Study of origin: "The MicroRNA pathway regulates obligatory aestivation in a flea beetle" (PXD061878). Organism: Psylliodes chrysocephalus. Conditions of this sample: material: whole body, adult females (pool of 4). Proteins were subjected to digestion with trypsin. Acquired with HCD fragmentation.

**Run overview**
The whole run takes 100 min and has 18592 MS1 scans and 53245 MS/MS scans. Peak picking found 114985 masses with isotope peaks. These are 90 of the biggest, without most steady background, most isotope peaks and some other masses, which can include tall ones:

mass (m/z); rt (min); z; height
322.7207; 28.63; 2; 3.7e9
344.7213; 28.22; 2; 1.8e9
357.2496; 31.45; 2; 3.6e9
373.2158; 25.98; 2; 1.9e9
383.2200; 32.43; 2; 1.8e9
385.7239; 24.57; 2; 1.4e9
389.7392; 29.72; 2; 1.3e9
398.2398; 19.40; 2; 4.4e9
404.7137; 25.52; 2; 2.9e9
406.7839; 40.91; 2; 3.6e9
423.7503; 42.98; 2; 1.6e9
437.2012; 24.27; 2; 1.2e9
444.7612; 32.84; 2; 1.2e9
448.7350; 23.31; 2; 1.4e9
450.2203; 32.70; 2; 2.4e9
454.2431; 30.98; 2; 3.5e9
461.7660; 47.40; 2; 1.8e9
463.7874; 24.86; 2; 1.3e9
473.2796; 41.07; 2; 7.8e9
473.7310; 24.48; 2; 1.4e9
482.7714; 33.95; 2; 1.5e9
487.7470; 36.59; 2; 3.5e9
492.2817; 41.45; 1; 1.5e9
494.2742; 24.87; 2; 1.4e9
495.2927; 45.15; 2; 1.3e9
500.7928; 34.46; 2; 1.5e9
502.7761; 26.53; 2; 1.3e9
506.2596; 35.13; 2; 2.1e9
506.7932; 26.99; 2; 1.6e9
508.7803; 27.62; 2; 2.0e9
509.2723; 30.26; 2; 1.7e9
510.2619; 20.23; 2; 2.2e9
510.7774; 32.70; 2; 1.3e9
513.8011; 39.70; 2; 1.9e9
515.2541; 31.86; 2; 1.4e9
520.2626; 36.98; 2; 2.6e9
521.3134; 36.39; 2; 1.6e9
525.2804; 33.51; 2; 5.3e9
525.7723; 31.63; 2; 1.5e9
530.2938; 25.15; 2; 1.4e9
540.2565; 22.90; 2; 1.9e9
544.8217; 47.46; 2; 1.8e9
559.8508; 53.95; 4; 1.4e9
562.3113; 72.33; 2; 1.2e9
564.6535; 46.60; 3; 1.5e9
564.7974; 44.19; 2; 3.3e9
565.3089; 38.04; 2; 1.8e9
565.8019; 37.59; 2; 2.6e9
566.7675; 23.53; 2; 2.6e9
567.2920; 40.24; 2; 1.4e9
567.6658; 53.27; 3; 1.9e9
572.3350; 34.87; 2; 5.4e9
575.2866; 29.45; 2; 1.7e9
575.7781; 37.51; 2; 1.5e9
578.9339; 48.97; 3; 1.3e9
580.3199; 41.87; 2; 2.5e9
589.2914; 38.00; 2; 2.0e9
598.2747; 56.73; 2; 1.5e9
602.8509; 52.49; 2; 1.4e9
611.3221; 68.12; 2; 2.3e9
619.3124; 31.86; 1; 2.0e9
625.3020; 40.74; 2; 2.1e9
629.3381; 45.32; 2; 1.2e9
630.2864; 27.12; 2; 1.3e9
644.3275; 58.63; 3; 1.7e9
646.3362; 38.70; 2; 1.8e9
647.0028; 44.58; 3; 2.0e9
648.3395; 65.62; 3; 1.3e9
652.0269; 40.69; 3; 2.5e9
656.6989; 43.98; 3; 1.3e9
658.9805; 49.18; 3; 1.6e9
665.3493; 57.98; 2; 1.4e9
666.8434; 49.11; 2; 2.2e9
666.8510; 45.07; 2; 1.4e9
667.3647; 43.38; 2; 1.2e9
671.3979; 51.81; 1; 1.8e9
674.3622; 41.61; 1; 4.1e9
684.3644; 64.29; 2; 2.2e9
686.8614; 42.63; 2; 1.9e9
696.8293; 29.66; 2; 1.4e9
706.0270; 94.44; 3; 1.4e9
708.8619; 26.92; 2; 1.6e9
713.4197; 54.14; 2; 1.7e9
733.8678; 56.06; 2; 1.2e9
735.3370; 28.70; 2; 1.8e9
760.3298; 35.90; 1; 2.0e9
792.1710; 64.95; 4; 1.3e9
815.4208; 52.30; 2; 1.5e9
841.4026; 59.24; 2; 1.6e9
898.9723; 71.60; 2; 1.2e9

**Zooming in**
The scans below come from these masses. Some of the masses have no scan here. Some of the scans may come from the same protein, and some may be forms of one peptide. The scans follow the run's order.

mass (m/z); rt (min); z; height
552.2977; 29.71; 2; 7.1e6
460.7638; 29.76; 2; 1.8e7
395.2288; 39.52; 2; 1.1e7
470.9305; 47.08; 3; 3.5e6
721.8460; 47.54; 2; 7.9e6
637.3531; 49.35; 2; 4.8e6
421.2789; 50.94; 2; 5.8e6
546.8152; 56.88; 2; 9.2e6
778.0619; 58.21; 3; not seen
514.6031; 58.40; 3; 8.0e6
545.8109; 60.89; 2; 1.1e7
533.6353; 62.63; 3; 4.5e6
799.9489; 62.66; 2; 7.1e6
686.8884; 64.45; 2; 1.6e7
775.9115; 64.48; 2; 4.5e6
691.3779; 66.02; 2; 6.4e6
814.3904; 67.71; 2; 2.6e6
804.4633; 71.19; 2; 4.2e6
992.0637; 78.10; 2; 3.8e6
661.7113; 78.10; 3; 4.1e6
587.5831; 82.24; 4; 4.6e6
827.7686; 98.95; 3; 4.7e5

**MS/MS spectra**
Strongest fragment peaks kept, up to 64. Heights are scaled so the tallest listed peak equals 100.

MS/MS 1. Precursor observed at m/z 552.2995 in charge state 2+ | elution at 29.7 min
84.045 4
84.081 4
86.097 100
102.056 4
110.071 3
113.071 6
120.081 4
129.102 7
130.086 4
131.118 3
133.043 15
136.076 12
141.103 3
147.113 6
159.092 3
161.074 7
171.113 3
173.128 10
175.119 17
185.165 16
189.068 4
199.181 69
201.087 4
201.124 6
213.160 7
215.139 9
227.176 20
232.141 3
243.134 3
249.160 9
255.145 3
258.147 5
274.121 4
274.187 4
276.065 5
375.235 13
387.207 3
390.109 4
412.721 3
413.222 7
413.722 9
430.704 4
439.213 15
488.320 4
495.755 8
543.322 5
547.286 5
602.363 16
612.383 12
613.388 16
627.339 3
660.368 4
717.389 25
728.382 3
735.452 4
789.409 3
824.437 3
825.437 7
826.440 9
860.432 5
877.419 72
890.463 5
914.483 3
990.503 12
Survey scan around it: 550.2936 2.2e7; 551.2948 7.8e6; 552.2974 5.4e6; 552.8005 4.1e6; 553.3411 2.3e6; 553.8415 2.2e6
Ion assignments: 175.12 [y1 +R], 274.19 [y2 +V], 375.24 [y3 +T], 488.32 [y4 +I], 602.36 [y5 +N], 717.39 [y6 +D], 877.42 [y7 +C(cam)], 439.21 [y7++], 990.50 [y8 +L], 495.76 [y8++], 227.18 [b2 +IL], 387.21 [b3 +C(cam)], 430.70 [y7-NH3++], 199.18 [a2], 173.13 [internal TV-CO], 201.12 [internal TV], 215.14 [internal IT], 274.12 [internal LC(cam)], 276.07 [internal C(cam)D], 390.11 [internal C(cam)DN], 86.10 [immonium L/I], 133.04 [immonium C(cam)]
Possible sequences:
1. ILC(cam)DNITVR 0.99
Protein: RRM domain-containing protein (PSYICH_LOCUS4505, A0A9P0GAQ9)

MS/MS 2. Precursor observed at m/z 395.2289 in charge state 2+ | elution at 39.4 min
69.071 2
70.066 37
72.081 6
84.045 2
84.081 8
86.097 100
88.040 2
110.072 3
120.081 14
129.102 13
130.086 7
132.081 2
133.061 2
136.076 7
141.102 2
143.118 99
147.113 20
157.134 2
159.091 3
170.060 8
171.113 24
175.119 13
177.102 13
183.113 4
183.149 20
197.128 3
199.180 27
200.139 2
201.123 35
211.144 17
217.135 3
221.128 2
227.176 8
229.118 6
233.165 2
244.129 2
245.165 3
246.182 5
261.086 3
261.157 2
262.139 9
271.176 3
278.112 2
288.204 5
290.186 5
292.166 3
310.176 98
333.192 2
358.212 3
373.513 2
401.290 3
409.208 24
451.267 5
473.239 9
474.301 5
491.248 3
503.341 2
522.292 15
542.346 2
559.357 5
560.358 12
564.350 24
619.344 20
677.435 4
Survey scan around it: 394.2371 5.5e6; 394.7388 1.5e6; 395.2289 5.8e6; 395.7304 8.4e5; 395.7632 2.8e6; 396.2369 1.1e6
Ion assignments: 147.11 [y1 +K], 262.14 [y2 +D], 409.21 [y3 +F], 522.29 [y4 +L], 619.34 [y5 +P], 310.18 [y5++], 171.11 [b2 +GL], 129.10 [y1-H2O], 130.09 [y1-NH3], 244.13 [y2-H2O], 143.12 [a2], 183.15 [internal LP-CO], 211.14 [internal LP], 233.17 [internal LF-CO], 261.16 [internal LF], 358.21 [internal PLF], 473.24 [internal PLFD], 70.07 [immonium P], 84.08 [immonium K-NH3], 86.10 [immonium L/I], 88.04 [immonium D], 120.08 [immonium F]
Possible sequences:
1. GLPLFDK 0.98
Protein: Fatty acyl-CoA reductase (PSYICH_LOCUS365, A0A9P0CFZ8)

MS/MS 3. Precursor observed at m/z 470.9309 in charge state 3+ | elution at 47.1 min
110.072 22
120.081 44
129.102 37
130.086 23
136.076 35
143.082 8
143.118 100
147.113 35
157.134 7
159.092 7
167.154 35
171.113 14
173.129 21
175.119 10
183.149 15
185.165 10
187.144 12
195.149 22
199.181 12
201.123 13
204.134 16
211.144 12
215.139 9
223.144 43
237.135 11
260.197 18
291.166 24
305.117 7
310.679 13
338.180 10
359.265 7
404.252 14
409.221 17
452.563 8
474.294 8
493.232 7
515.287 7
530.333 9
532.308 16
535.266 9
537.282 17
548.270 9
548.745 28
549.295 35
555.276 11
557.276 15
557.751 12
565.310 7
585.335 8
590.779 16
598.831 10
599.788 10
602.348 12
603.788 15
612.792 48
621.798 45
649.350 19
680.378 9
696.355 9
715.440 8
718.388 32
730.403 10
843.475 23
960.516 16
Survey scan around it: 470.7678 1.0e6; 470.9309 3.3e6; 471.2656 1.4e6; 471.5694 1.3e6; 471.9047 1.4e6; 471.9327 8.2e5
Ion assignments: 147.11 [y1 +K], 260.20 [y2 +L], 359.27 [y3 +V], 474.29 [y4 +D], 602.35 [y5 +Q], 715.44 [y6 +L], 960.52 [y8 +NM], 549.30 [y9++ +H], 598.83 [y10++ +V], 649.35 [y11++ +T], 215.14 [b2 +IT], 565.31 [b5 +VHN], 696.36 [b6 +M], 129.10 [y1-H2O], 130.09 [y1-NH3], 585.34 [y5-NH3], 187.14 [a2], 338.18 [internal TVH], 110.07 [immonium H]
Possible sequences:
1. ITVHNMLQDVLK 0.99
Protein: hydroxymethylglutaryl-CoA lyase (PSYICH_LOCUS4361, A0A9P0CNN2)

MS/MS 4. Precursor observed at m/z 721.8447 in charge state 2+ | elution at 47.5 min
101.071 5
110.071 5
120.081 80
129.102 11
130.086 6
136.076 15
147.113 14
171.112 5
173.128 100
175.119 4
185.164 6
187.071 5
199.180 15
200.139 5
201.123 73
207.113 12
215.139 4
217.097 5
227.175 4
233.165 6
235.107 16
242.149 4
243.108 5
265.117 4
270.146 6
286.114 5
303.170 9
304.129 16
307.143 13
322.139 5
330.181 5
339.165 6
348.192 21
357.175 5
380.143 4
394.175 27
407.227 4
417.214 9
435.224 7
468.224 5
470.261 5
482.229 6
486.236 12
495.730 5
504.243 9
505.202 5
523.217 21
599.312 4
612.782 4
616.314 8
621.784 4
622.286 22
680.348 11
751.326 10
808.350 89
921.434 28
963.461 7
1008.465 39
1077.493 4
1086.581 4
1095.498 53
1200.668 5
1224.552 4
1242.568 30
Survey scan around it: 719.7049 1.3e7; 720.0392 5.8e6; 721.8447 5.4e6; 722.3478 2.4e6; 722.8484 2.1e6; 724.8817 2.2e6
Ion assignments: 147.11 [y1 +K], 307.14 [y2 +C(cam)], 394.18 [y3 +S], 523.22 [y4 +E], 622.29 [y5 +V], 751.33 [y6 +E], 808.35 [y7 +G], 921.43 [y8 +I], 1008.47 [y9 +S], 1095.50 [y10 +S], 1242.57 [y11 +F], 621.78 [y11++], 201.12 [b2 +SL], 348.19 [b3 +F], 435.22 [b4 +S], 129.10 [y1-H2O], 130.09 [y1-NH3], 505.20 [y4-H2O], 495.73 [y9-H2O++], 1077.49 [y10-H2O], 1224.55 [y11-H2O], 612.78 [y11-H2O++], 330.18 [b3-H2O], 417.21 [b4-H2O], 504.24 [b5-H2O], 173.13 [a2], 407.23 [a4], 171.11 [internal IG], 187.07 [internal GE], 207.11 [internal FS-CO], 217.10 [internal FS-H2O], 235.11 [internal FS], 304.13 [internal FSS-H2O], 322.14 [internal FSS], 120.08 [immonium F]
Possible sequences:
1. SLFSSIGEVESC(cam)K 0.99
Protein: RRM domain-containing protein (PSYICH_LOCUS4505, A0A9P0GAQ9)

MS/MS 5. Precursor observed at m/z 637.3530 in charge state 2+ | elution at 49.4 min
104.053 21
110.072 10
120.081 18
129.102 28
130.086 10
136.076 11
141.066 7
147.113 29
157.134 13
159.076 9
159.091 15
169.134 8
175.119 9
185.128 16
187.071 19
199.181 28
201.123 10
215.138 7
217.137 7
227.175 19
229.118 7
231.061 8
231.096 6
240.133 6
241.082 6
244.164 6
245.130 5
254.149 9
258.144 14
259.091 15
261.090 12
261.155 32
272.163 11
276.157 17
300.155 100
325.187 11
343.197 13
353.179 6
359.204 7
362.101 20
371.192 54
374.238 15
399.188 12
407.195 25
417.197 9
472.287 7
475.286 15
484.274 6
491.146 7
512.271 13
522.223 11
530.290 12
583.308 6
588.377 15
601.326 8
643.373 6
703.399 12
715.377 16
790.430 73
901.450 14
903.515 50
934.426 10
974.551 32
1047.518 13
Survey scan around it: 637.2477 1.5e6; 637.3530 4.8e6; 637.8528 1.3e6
Ion assignments: 147.11 [y1 +K], 261.16 [y2 +N], 374.24 [y3 +I], 475.29 [y4 +T], 588.38 [y5 +L], 703.40 [y6 +D], 790.43 [y7 +S], 903.52 [y8 +I], 974.55 [y9 +A], 187.07 [b2 +AD], 300.16 [b3 +L], 371.19 [b4 +A], 484.27 [b5 +I], 129.10 [y1-H2O], 130.09 [y1-NH3], 343.20 [y6-H2O++], 353.18 [b4-H2O], 159.08 [a2], 272.16 [a3], 157.13 [internal LA-CO], 185.13 [internal LA], 201.12 [internal IS], 215.14 [internal LT], 229.12 [internal DL], 417.20 [internal SDLT]
Possible sequences:
1. ADLAISDLTINK 0.99
Protein: Uncharacterized protein (PSYICH_LOCUS5164, A0A9P0CT99)
Looks chimeric with: EEIWNELSPR (2+, m/z 636.81): 175.12 [y1], 259.09 [b2], 359.20 [y3], 472.29 [y4], 601.33 [y5], 715.38 [y6], 901.45 [y7]

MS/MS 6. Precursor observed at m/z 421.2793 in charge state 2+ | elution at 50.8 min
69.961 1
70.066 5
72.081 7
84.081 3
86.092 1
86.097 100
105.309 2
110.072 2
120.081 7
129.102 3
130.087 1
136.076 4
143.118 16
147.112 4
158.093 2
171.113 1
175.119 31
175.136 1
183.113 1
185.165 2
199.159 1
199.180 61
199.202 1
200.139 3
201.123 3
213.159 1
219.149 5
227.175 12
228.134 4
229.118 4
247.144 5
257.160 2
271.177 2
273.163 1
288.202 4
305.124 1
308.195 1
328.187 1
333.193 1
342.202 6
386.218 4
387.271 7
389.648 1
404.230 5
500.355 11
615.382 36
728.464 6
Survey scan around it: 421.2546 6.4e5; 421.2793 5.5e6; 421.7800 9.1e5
Ion assignments: 175.12 [y1 +R], 288.20 [y2 +L], 387.27 [y3 +V], 500.36 [y4 +I], 615.38 [y5 +D], 308.20 [y5++], 728.46 [y6 +L], 227.18 [b2 +IL], 342.20 [b3 +D], 158.09 [y1-NH3], 271.18 [y2-NH3], 199.18 [a2], 185.17 [internal IV-CO], 201.12 [internal LD-CO], 213.16 [internal IV], 229.12 [internal LD], 328.19 [internal DIV], 72.08 [immonium V], 86.10 [immonium L/I]
Possible sequences:
1. ILDIVLR 0.70
2. LLDLVIR 0.30
Protein: Fatty acyl-CoA reductase (PSYICH_LOCUS365, A0A9P0CFZ8)

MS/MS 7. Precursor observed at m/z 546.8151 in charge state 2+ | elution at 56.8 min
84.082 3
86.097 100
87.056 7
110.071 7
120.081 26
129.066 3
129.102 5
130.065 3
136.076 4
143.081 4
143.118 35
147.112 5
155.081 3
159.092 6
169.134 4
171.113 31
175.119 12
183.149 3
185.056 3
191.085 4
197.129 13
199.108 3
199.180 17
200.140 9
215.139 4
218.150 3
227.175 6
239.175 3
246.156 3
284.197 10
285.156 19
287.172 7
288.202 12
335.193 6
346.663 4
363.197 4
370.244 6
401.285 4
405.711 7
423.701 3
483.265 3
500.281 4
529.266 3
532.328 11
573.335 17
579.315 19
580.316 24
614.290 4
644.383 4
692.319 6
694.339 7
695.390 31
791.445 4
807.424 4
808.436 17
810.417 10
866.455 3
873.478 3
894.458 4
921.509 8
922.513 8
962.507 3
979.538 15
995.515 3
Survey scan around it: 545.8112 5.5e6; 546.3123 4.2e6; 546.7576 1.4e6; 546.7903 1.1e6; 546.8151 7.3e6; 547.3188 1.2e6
Ion assignments: 175.12 [y1 +R], 288.20 [y2 +L], 401.29 [y3 +L], 532.33 [y4 +M], 695.39 [y5 +Y], 922.51 [y7 +NI], 979.54 [y8 +G], 171.11 [b2 +IG], 285.16 [b3 +N], 791.45 [y6-NH3], 962.51 [y8-NH3], 143.12 [a2], 199.18 [internal LL-CO], 227.18 [internal LL], 86.10 [immonium L/I], 87.06 [immonium N], 136.08 [immonium Y]
Possible sequences:
1. IGNIYMLLR 0.99
Protein: Fatty acyl-CoA reductase (PSYICH_LOCUS365, A0A9P0CFZ8)

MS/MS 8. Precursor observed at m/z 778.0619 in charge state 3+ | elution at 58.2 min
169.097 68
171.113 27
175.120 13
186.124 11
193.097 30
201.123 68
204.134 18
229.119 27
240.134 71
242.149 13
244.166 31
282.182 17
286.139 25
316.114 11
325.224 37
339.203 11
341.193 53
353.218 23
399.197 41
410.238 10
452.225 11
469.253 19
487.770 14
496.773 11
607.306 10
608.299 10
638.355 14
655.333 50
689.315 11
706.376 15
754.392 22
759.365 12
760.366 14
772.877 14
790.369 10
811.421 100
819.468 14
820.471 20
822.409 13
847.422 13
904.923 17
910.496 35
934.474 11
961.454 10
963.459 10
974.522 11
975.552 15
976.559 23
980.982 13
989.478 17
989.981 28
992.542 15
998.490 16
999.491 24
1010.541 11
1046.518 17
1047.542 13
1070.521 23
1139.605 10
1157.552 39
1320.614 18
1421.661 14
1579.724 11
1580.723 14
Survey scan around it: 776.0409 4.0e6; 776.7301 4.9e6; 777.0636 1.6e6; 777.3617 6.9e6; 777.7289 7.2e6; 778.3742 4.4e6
Ion assignments: 204.13 [y2 +GK], 341.19 [y3 +H], 469.25 [y4 +Q], 655.33 [y5 +W], 754.39 [y6 +V], 811.42 [y7 +G], 910.50 [y8 +V], 1070.52 [y9 +C(cam)], 1157.55 [y10 +S], 1320.61 [y11 +Y], 1421.66 [y12 +T], 1579.72 [y14 +GT], 790.37 [y14++], 989.48 [y18++], 169.10 [b2 +AP], 240.13 [b3 +A], 353.22 [b4 +I], 410.24 [b5 +G], 638.36 [b7 +ID], 186.12 [y2-H2O], 452.23 [y4-NH3], 992.54 [b11-H2O], 325.22 [a4], 171.11 [internal IG], 201.12 [internal ID-CO], 229.12 [internal ID], 242.15 [internal AIG], 282.18 [internal PAI], 286.14 [internal GID], 339.20 [internal PAIG], 989.98 [y18++ iso1], 1580.72 [y14 iso1]
Possible sequences:
1. APAIGIDLGTTYSC(cam)VGVWQHGK at M+2 0.99
Protein: Heat shock protein 70 (PSYICH_LOCUS746, A0A9P0CGX1)

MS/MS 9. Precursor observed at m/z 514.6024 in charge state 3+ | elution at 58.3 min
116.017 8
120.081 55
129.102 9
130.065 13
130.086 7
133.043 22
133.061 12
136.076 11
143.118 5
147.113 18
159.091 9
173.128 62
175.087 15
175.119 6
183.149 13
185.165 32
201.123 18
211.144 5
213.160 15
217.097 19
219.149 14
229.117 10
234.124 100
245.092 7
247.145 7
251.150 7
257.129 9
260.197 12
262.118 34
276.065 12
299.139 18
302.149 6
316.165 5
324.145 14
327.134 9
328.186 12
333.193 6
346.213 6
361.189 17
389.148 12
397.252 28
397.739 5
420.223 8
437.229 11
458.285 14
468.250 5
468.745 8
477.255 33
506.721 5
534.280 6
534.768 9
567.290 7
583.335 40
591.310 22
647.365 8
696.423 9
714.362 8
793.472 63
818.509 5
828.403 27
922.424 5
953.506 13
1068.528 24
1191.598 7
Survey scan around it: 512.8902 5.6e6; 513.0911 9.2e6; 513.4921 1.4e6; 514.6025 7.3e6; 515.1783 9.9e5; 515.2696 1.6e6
Ion assignments: 147.11 [y1 +K], 260.20 [y2 +L], 397.25 [y3 +H], 583.34 [y4 +W], 696.42 [y5 +I], 793.47 [y6 +P], 953.51 [y7 +C(cam)], 477.26 [y7++], 1068.53 [y8 +D], 534.77 [y8++], 591.31 [y9++ +L], 262.12 [b2 +NF], 361.19 [b3 +V], 129.10 [y1-H2O], 130.09 [y1-NH3], 468.75 [y7-NH3++], 245.09 [b2-NH3], 234.12 [a2], 333.19 [a3], 183.15 [internal PI-CO], 185.17 [internal VL-CO], 211.14 [internal PI], 213.16 [internal VL], 219.15 [internal FV-CO], 229.12 [internal LD], 247.15 [internal FV], 251.15 [internal HL], 276.07 [internal DC(cam)], 324.15 [internal WH], 328.19 [internal VLD], 389.15 [internal LDC(cam)], 437.23 [internal IWH], 534.28 [internal PIWH], 647.37 [internal PIWHL], 120.08 [immonium F], 133.04 [immonium C(cam)], 159.09 [immonium W]
Possible sequences:
1. NFVLDC(cam)PIWHLK 0.99
Protein: Uncharacterized protein (PSYICH_LOCUS5164, A0A9P0CT99)
Looks chimeric with: SINFFSWK (2+, m/z 514.76): 201.12 [b2], 420.22 [y3], 567.29 [y4], 714.36 [y5], 828.40 [y6]

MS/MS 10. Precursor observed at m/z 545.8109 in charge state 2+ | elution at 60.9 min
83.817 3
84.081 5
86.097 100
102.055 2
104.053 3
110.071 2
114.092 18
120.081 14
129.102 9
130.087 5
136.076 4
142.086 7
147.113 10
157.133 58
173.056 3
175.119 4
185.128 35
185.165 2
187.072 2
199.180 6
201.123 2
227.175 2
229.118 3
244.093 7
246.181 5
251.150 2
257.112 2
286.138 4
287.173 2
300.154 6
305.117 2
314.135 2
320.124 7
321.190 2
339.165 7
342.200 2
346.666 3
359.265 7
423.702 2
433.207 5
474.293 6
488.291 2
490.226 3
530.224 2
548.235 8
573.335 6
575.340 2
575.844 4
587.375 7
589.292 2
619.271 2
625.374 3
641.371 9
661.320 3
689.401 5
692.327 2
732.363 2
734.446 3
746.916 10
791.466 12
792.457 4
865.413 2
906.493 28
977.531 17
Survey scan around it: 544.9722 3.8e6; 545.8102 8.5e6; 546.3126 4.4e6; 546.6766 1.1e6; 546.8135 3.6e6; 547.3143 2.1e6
Ion assignments: 147.11 [y1 +K], 246.18 [y2 +V], 359.27 [y3 +I], 474.29 [y4 +D], 587.38 [y5 +L], 734.45 [y6 +F], 791.47 [y7 +G], 906.49 [y8 +D], 977.53 [y9 +A], 185.13 [b2 +LA], 300.15 [b3 +D], 732.36 [b7], 129.10 [y1-H2O], 130.09 [y1-NH3], 339.17 [b4-H2O], 157.13 [a2], 173.06 [internal DG], 187.07 [internal AD], 201.12 [internal LD-CO], 229.12 [internal LD], 244.09 [internal ADG], 320.12 [internal DGF], 342.20 [internal LDI], 433.21 [internal DGFL], 84.08 [immonium K-NH3], 86.10 [immonium L/I], 120.08 [immonium F]
Possible sequences:
1. LADGFLDIVK 0.99
Protein: Uncharacterized protein (PSYICH_LOCUS5164, A0A9P0CT99)

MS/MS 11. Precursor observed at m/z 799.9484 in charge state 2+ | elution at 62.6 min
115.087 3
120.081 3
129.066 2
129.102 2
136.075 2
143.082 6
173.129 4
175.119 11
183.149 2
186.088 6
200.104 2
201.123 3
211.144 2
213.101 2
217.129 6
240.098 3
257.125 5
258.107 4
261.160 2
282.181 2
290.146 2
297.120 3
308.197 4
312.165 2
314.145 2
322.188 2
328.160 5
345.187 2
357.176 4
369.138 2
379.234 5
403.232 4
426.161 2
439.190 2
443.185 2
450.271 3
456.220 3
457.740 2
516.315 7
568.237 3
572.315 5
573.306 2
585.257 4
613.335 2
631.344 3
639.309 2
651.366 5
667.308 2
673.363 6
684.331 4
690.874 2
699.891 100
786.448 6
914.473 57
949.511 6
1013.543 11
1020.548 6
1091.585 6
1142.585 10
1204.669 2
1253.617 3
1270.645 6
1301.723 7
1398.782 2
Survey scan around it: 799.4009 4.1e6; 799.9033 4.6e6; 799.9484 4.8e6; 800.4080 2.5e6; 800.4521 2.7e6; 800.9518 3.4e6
Ion assignments: 175.12 [y1 +R], 572.32 [y5], 673.36 [y6 +T], 786.45 [y7 +L], 949.51 [y8 +Y], 1020.55 [y9 +A], 1091.59 [y10 +A], 1204.67 [y11 +L], 1301.72 [y12 +P], 651.37 [y12++], 1398.78 [y13 +P], 699.89 [y13++], 201.12 [b2 +SI], 173.13 [a2], 183.15 [internal IP-CO], 211.14 [internal IP], 282.18 [internal PLA], 308.20 [internal IPP], 379.23 [internal PPLA], 450.27 [internal PPLAA], 613.34 [internal PPLAAY], 136.08 [immonium Y]
Possible sequences:
1. SIPPLAAYLTPQATR 0.99
Protein: RRM domain-containing protein (PSYICH_LOCUS4505, A0A9P0GAQ9)
Looks chimeric with: AAGQQEVPWDILDR (2+, m/z 799.40): 143.08 [b2], 200.10 [b3], 290.15 [y2], 328.16 [b4], 403.23 [y3], 456.22 [b5], 516.32 [y4], 631.34 [y5], 684.33 [b7], 914.47 [y7], 1013.54 [y8], 1142.59 [y9], 1270.65 [y10]

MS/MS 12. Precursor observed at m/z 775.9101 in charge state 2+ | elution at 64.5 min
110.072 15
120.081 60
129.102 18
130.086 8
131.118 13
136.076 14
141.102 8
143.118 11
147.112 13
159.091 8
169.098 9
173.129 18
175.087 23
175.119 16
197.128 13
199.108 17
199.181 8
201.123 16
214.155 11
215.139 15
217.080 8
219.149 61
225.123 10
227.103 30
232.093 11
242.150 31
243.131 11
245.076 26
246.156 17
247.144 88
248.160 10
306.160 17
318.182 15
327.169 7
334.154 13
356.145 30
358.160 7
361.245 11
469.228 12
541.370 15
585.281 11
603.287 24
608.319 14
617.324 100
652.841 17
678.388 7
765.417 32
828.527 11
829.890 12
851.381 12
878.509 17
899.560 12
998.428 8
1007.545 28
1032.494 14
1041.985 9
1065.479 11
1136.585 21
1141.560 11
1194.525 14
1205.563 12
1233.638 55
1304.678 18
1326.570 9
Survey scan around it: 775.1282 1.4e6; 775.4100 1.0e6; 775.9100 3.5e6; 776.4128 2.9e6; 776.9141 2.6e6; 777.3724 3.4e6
Ion assignments: 147.11 [y1 +K], 248.16 [y2 +T], 361.25 [y3 +L], 678.39 [y6 +SMV], 765.42 [y7 +S], 878.51 [y8 +I], 1007.55 [y9 +E], 1136.59 [y10 +E], 1233.64 [y11 +P], 617.32 [y11++], 1304.68 [y12 +A], 652.84 [y12++], 247.14 [b2 +VF], 318.18 [b3 +A], 129.10 [y1-H2O], 130.09 [y1-NH3], 608.32 [y11-H2O++], 219.15 [a2], 141.10 [internal AP-CO], 169.10 [internal AP], 173.13 [internal IS-CO], 197.13 [internal LT-H2O], 199.11 [internal PE-CO], 201.12 [internal IS], 215.14 [internal LT], 227.10 [internal PE], 356.15 [internal PEE], 469.23 [internal PEEI], 120.08 [immonium F]
Possible sequences:
1. VFAPEEISSMVLTK 0.99
Protein: Heat shock protein 70 (PSYICH_LOCUS746, A0A9P0CGX1)

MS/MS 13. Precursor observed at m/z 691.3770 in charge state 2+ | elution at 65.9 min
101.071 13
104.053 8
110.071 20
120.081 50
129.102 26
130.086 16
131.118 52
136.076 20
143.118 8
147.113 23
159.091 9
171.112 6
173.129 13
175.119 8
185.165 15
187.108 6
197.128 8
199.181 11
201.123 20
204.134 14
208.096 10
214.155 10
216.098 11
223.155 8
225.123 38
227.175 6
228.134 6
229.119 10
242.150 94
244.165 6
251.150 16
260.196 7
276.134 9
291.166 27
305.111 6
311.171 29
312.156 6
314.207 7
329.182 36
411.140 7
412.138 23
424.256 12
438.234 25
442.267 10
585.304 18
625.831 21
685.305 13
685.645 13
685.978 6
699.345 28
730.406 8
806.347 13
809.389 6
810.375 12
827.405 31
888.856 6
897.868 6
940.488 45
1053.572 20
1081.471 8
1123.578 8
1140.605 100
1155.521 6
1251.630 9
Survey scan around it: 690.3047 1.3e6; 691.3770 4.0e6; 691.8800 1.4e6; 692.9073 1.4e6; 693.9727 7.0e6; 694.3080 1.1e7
Ion assignments: 147.11 [y1 +K], 204.13 [y2 +G], 291.17 [y3 +S], 438.23 [y4 +F], 585.30 [y5 +F], 699.35 [y6 +N], 827.41 [y7 +Q], 940.49 [y8 +L], 1053.57 [y9 +L], 1140.61 [y10 +S], 242.15 [b2 +IQ], 329.18 [b3 +S], 442.27 [b4 +L], 129.10 [y1-H2O], 130.09 [y1-NH3], 187.11 [y2-NH3], 809.39 [y7-H2O], 810.38 [y7-NH3], 1123.58 [y10-NH3], 1251.63 [y11-NH3], 625.83 [y11-H2O++], 225.12 [b2-NH3], 311.17 [b3-H2O], 312.16 [b3-NH3], 424.26 [b4-H2O], 214.16 [a2], 173.13 [internal SL-CO], 199.18 [internal LL-CO], 201.12 [internal SL], 216.10 [internal QS], 227.18 [internal LL], 314.21 [internal SLL], 101.07 [immonium Q], 120.08 [immonium F]
Possible sequences:
1. IQSLLQNFFSGK 0.99
Protein: Heat shock protein 70 (PSYICH_LOCUS746, A0A9P0CGX1)

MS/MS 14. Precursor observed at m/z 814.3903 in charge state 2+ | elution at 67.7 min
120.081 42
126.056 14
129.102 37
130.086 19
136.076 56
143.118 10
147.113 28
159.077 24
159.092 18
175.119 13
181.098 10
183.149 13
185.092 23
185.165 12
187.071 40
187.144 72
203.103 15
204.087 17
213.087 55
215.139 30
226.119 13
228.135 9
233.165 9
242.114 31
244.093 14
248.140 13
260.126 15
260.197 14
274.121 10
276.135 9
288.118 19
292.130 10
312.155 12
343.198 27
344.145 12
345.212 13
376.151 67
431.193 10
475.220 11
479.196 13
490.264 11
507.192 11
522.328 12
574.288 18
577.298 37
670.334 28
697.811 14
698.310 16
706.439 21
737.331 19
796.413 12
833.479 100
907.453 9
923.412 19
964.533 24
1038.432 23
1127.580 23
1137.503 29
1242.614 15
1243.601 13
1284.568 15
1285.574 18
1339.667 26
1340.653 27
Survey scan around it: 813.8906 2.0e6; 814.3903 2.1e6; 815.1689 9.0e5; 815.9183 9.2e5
Ion assignments: 147.11 [y1 +K], 260.20 [y2 +I], 522.33 [y4 +YV], 833.48 [y7 +PVD], 1127.58 [y9 +YM], 1242.61 [y10 +D], 1339.67 [y11 +P], 670.33 [y11++], 187.07 [b2 +DA], 288.12 [b3 +T], 129.10 [y1-H2O], 130.09 [y1-NH3], 159.08 [a2], 260.13 [a3], 312.16 [internal PVD], 376.15 [internal PDY], 475.22 [internal PVDY], 507.19 [internal PDYM], 574.29 [internal PVDYV], 136.08 [immonium Y]
Possible sequences:
1. DATPDYMPVDYVIK at M+1 0.99
Protein: Fatty acyl-CoA reductase (PSYICH_LOCUS365, A0A9P0CFZ8)

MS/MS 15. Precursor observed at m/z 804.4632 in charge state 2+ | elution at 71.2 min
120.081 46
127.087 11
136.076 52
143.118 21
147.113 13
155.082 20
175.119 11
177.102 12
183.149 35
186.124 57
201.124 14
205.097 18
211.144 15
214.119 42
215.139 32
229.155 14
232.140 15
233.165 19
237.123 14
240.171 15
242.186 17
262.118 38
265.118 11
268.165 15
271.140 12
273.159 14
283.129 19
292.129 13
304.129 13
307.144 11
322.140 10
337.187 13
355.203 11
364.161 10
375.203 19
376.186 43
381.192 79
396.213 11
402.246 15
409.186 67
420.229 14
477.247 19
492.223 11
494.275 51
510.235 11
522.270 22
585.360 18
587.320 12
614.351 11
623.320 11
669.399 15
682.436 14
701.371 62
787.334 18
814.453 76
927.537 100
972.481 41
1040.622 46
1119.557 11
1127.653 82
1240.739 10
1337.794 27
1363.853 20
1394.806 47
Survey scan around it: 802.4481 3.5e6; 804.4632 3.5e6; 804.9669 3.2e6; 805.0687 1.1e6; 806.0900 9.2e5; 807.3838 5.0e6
Ion assignments: 175.12 [y1 +R], 232.14 [y2 +G], 402.25 [y4 +GL], 587.32 [y6 +NA], 701.37 [y7 +N], 814.45 [y8 +I], 927.54 [y9 +L], 1040.62 [y10 +I], 1127.65 [y11 +S], 1240.74 [y12 +I], 1337.79 [y13 +P], 669.40 [y13++], 1394.81 [y14 +G], 214.12 [b2 +NV], 271.14 [b3 +G], 186.12 [a2], 268.17 [internal GPI]
Possible sequences:
1. NVGPISILINNAGLGR 0.99
Protein: Farnesol dehydrogenase (PSYICH_LOCUS12288, A0A9P0D4U3)

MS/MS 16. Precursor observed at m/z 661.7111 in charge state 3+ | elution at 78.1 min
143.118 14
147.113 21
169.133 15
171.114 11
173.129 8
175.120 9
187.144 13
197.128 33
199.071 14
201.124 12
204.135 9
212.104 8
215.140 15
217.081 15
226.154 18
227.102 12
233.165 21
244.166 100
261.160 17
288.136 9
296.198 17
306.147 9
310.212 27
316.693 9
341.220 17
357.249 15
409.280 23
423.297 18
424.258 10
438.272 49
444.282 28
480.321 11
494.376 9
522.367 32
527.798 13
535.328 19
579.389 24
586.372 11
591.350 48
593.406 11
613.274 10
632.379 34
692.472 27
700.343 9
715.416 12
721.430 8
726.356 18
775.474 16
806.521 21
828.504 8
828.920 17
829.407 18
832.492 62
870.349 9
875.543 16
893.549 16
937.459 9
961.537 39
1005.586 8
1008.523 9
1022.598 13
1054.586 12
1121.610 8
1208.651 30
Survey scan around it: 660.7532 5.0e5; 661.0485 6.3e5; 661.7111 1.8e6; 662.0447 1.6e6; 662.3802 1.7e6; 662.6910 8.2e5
Ion assignments: 147.11 [y1 +K], 244.17 [y2 +P], 357.25 [y3 +L], 444.28 [y4 +S], 591.35 [y5 +F], 775.47 [y7 +LA], 832.49 [y8 +G], 961.54 [y9 +E], 197.13 [b2 +VP], 296.20 [b3 +V], 409.28 [b4 +L], 522.37 [b5 +I], 579.39 [b6 +G], 692.47 [b7 +I], 806.52 [b8 +N], 893.55 [b9 +S], 1022.60 [b10 +E], 1208.65 [b12 +EG], 226.15 [y2-H2O], 875.54 [b9-H2O], 169.13 [a2], 143.12 [internal IG-CO], 171.11 [internal IG], 173.13 [internal SL-CO], 199.07 [internal SE-H2O], 201.12 [internal SL], 217.08 [internal SE], 288.14 [internal AFS-H2O], 306.15 [internal AFS], 310.21 [internal PVL], 423.30 [internal PVLI], 480.32 [internal PVLIG], 593.41 [internal PVLIGI]
Possible sequences:
1. VPVLIGINSEEGLAFSLPK 0.98
Protein: Carboxylic ester hydrolase (PSYICH_LOCUS13449, A0A9P0GKW7)
Looks chimeric with: HFDVNLPNVEVISNFLK (3+, m/z 662.36): 613.27 [b5], 721.43 [y6], 726.36 [b6], 937.46 [b8]

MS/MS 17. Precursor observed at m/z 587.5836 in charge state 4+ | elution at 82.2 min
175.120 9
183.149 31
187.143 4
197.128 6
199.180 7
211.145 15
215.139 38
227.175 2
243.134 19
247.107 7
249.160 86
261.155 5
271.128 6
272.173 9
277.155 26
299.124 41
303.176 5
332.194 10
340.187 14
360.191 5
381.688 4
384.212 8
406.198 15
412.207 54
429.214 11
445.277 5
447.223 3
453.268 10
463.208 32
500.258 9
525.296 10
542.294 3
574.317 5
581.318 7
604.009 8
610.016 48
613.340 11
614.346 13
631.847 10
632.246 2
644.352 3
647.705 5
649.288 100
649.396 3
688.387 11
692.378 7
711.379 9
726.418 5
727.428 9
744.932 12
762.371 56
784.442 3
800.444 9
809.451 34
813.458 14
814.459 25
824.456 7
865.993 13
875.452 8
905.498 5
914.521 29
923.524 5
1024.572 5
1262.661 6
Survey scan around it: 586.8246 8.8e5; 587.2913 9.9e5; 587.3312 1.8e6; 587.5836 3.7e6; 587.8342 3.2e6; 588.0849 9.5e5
Ion assignments: 261.16 [y2 +NK], 332.19 [y3 +A], 445.28 [y4 +L], 574.32 [y5 +E], 711.38 [y6 +H], 824.46 [y7 +L], 923.52 [y8 +V], 1024.57 [y9 +T], 581.32 [y10++ +H], 1262.66 [y11 +T], 631.85 [y11++], 688.39 [y12++ +I], 744.93 [y13++ +L], 809.45 [y14++ +E], 865.99 [y15++ +I], 914.52 [y16++ +P], 610.02 [y16+++], 647.71 [y17+++ +L], 277.16 [b2 +YI], 406.20 [b3 +E], 453.27 [y8-H2O++], 800.44 [y14-H2O++], 905.50 [y16-H2O++], 249.16 [a2], 340.19 [internal ELP]
Possible sequences:
1. YIELPIELITHTVLHELANK at M+1 0.99
Protein: F-box domain-containing protein (PSYICH_LOCUS166, A0A9P0CIM0)

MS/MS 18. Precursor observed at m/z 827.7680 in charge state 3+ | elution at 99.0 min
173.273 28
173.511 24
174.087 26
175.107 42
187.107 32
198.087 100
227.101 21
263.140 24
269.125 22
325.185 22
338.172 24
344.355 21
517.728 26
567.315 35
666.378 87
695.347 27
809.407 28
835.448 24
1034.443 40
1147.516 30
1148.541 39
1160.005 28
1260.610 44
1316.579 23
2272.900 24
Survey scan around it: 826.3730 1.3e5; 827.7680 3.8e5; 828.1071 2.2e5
Ion assignments: -
Possible sequences: unassigned

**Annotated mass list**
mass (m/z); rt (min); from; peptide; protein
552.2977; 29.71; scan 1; ILC(cam)DNITVR; RRM domain-containing protein (A0A9P0GAQ9)
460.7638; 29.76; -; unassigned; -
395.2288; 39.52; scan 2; GLPLFDK; Fatty acyl-CoA reductase (A0A9P0CFZ8)
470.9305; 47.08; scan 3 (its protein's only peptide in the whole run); ITVHNMLQDVLK; hydroxymethylglutaryl-CoA lyase (A0A9P0CNN2) (rests on one peptide)
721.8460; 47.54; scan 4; SLFSSIGEVESC(cam)K; RRM domain-containing protein (A0A9P0GAQ9)
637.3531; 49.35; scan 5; ADLAISDLTINK; Uncharacterized protein (A0A9P0CT99)
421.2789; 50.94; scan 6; ILDIVLR (I or L uncertain); Fatty acyl-CoA reductase (A0A9P0CFZ8)
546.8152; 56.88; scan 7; IGNIYMLLR; Fatty acyl-CoA reductase (A0A9P0CFZ8)
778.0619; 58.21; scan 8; APAIGIDLGTTYSC(cam)VGVWQHGK at M+2; Heat shock protein 70 (A0A9P0CGX1)
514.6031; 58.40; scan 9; NFVLDC(cam)PIWHLK; Uncharacterized protein (A0A9P0CT99)
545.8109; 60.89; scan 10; LADGFLDIVK; Uncharacterized protein (A0A9P0CT99)
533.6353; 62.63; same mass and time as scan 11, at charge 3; SIPPLAAYLTPQATR; RRM domain-containing protein (A0A9P0GAQ9)
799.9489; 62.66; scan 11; SIPPLAAYLTPQATR; RRM domain-containing protein (A0A9P0GAQ9)
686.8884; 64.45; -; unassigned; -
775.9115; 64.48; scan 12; VFAPEEISSMVLTK; Heat shock protein 70 (A0A9P0CGX1)
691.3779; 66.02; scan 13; IQSLLQNFFSGK; Heat shock protein 70 (A0A9P0CGX1)
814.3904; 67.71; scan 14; DATPDYMPVDYVIK at M+1; Fatty acyl-CoA reductase (A0A9P0CFZ8)
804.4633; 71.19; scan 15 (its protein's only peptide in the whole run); NVGPISILINNAGLGR; Farnesol dehydrogenase (A0A9P0D4U3) (rests on one peptide)
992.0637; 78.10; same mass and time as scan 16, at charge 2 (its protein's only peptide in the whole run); VPVLIGINSEEGLAFSLPK; Carboxylic ester hydrolase (A0A9P0GKW7) (rests on one peptide)
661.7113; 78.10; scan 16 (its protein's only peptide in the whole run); VPVLIGINSEEGLAFSLPK; Carboxylic ester hydrolase (A0A9P0GKW7) (rests on one peptide)
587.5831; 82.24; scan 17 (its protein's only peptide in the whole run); YIELPIELITHTVLHELANK at M+1; F-box domain-containing protein (A0A9P0CIM0) (rests on one peptide)
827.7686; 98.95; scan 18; unassigned; -

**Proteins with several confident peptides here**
- Scans 1, 4 and 11: 3 peptides of RRM domain-containing protein (PSYICH_LOCUS4505, A0A9P0GAQ9). These scans cover residues 49-61, 179-187 and 248-262 of its 383 residues.
- Scans 2, 6, 7 and 14: 4 peptides of Fatty acyl-CoA reductase (PSYICH_LOCUS365, A0A9P0CFZ8). These scans cover residues 36-44, 60-66, 270-283 and 364-370 of its 508 residues.
- Scans 5, 9 and 10: 3 peptides of Uncharacterized protein (PSYICH_LOCUS5164, A0A9P0CT99). These scans cover residues 139-148, 209-220 and 490-501 of its 883 residues.
- Scans 8, 12 and 13: 3 peptides of Heat shock protein 70 (PSYICH_LOCUS746, A0A9P0CGX1). These scans cover residues 4-25, 113-126 and 347-358 of its 644 residues.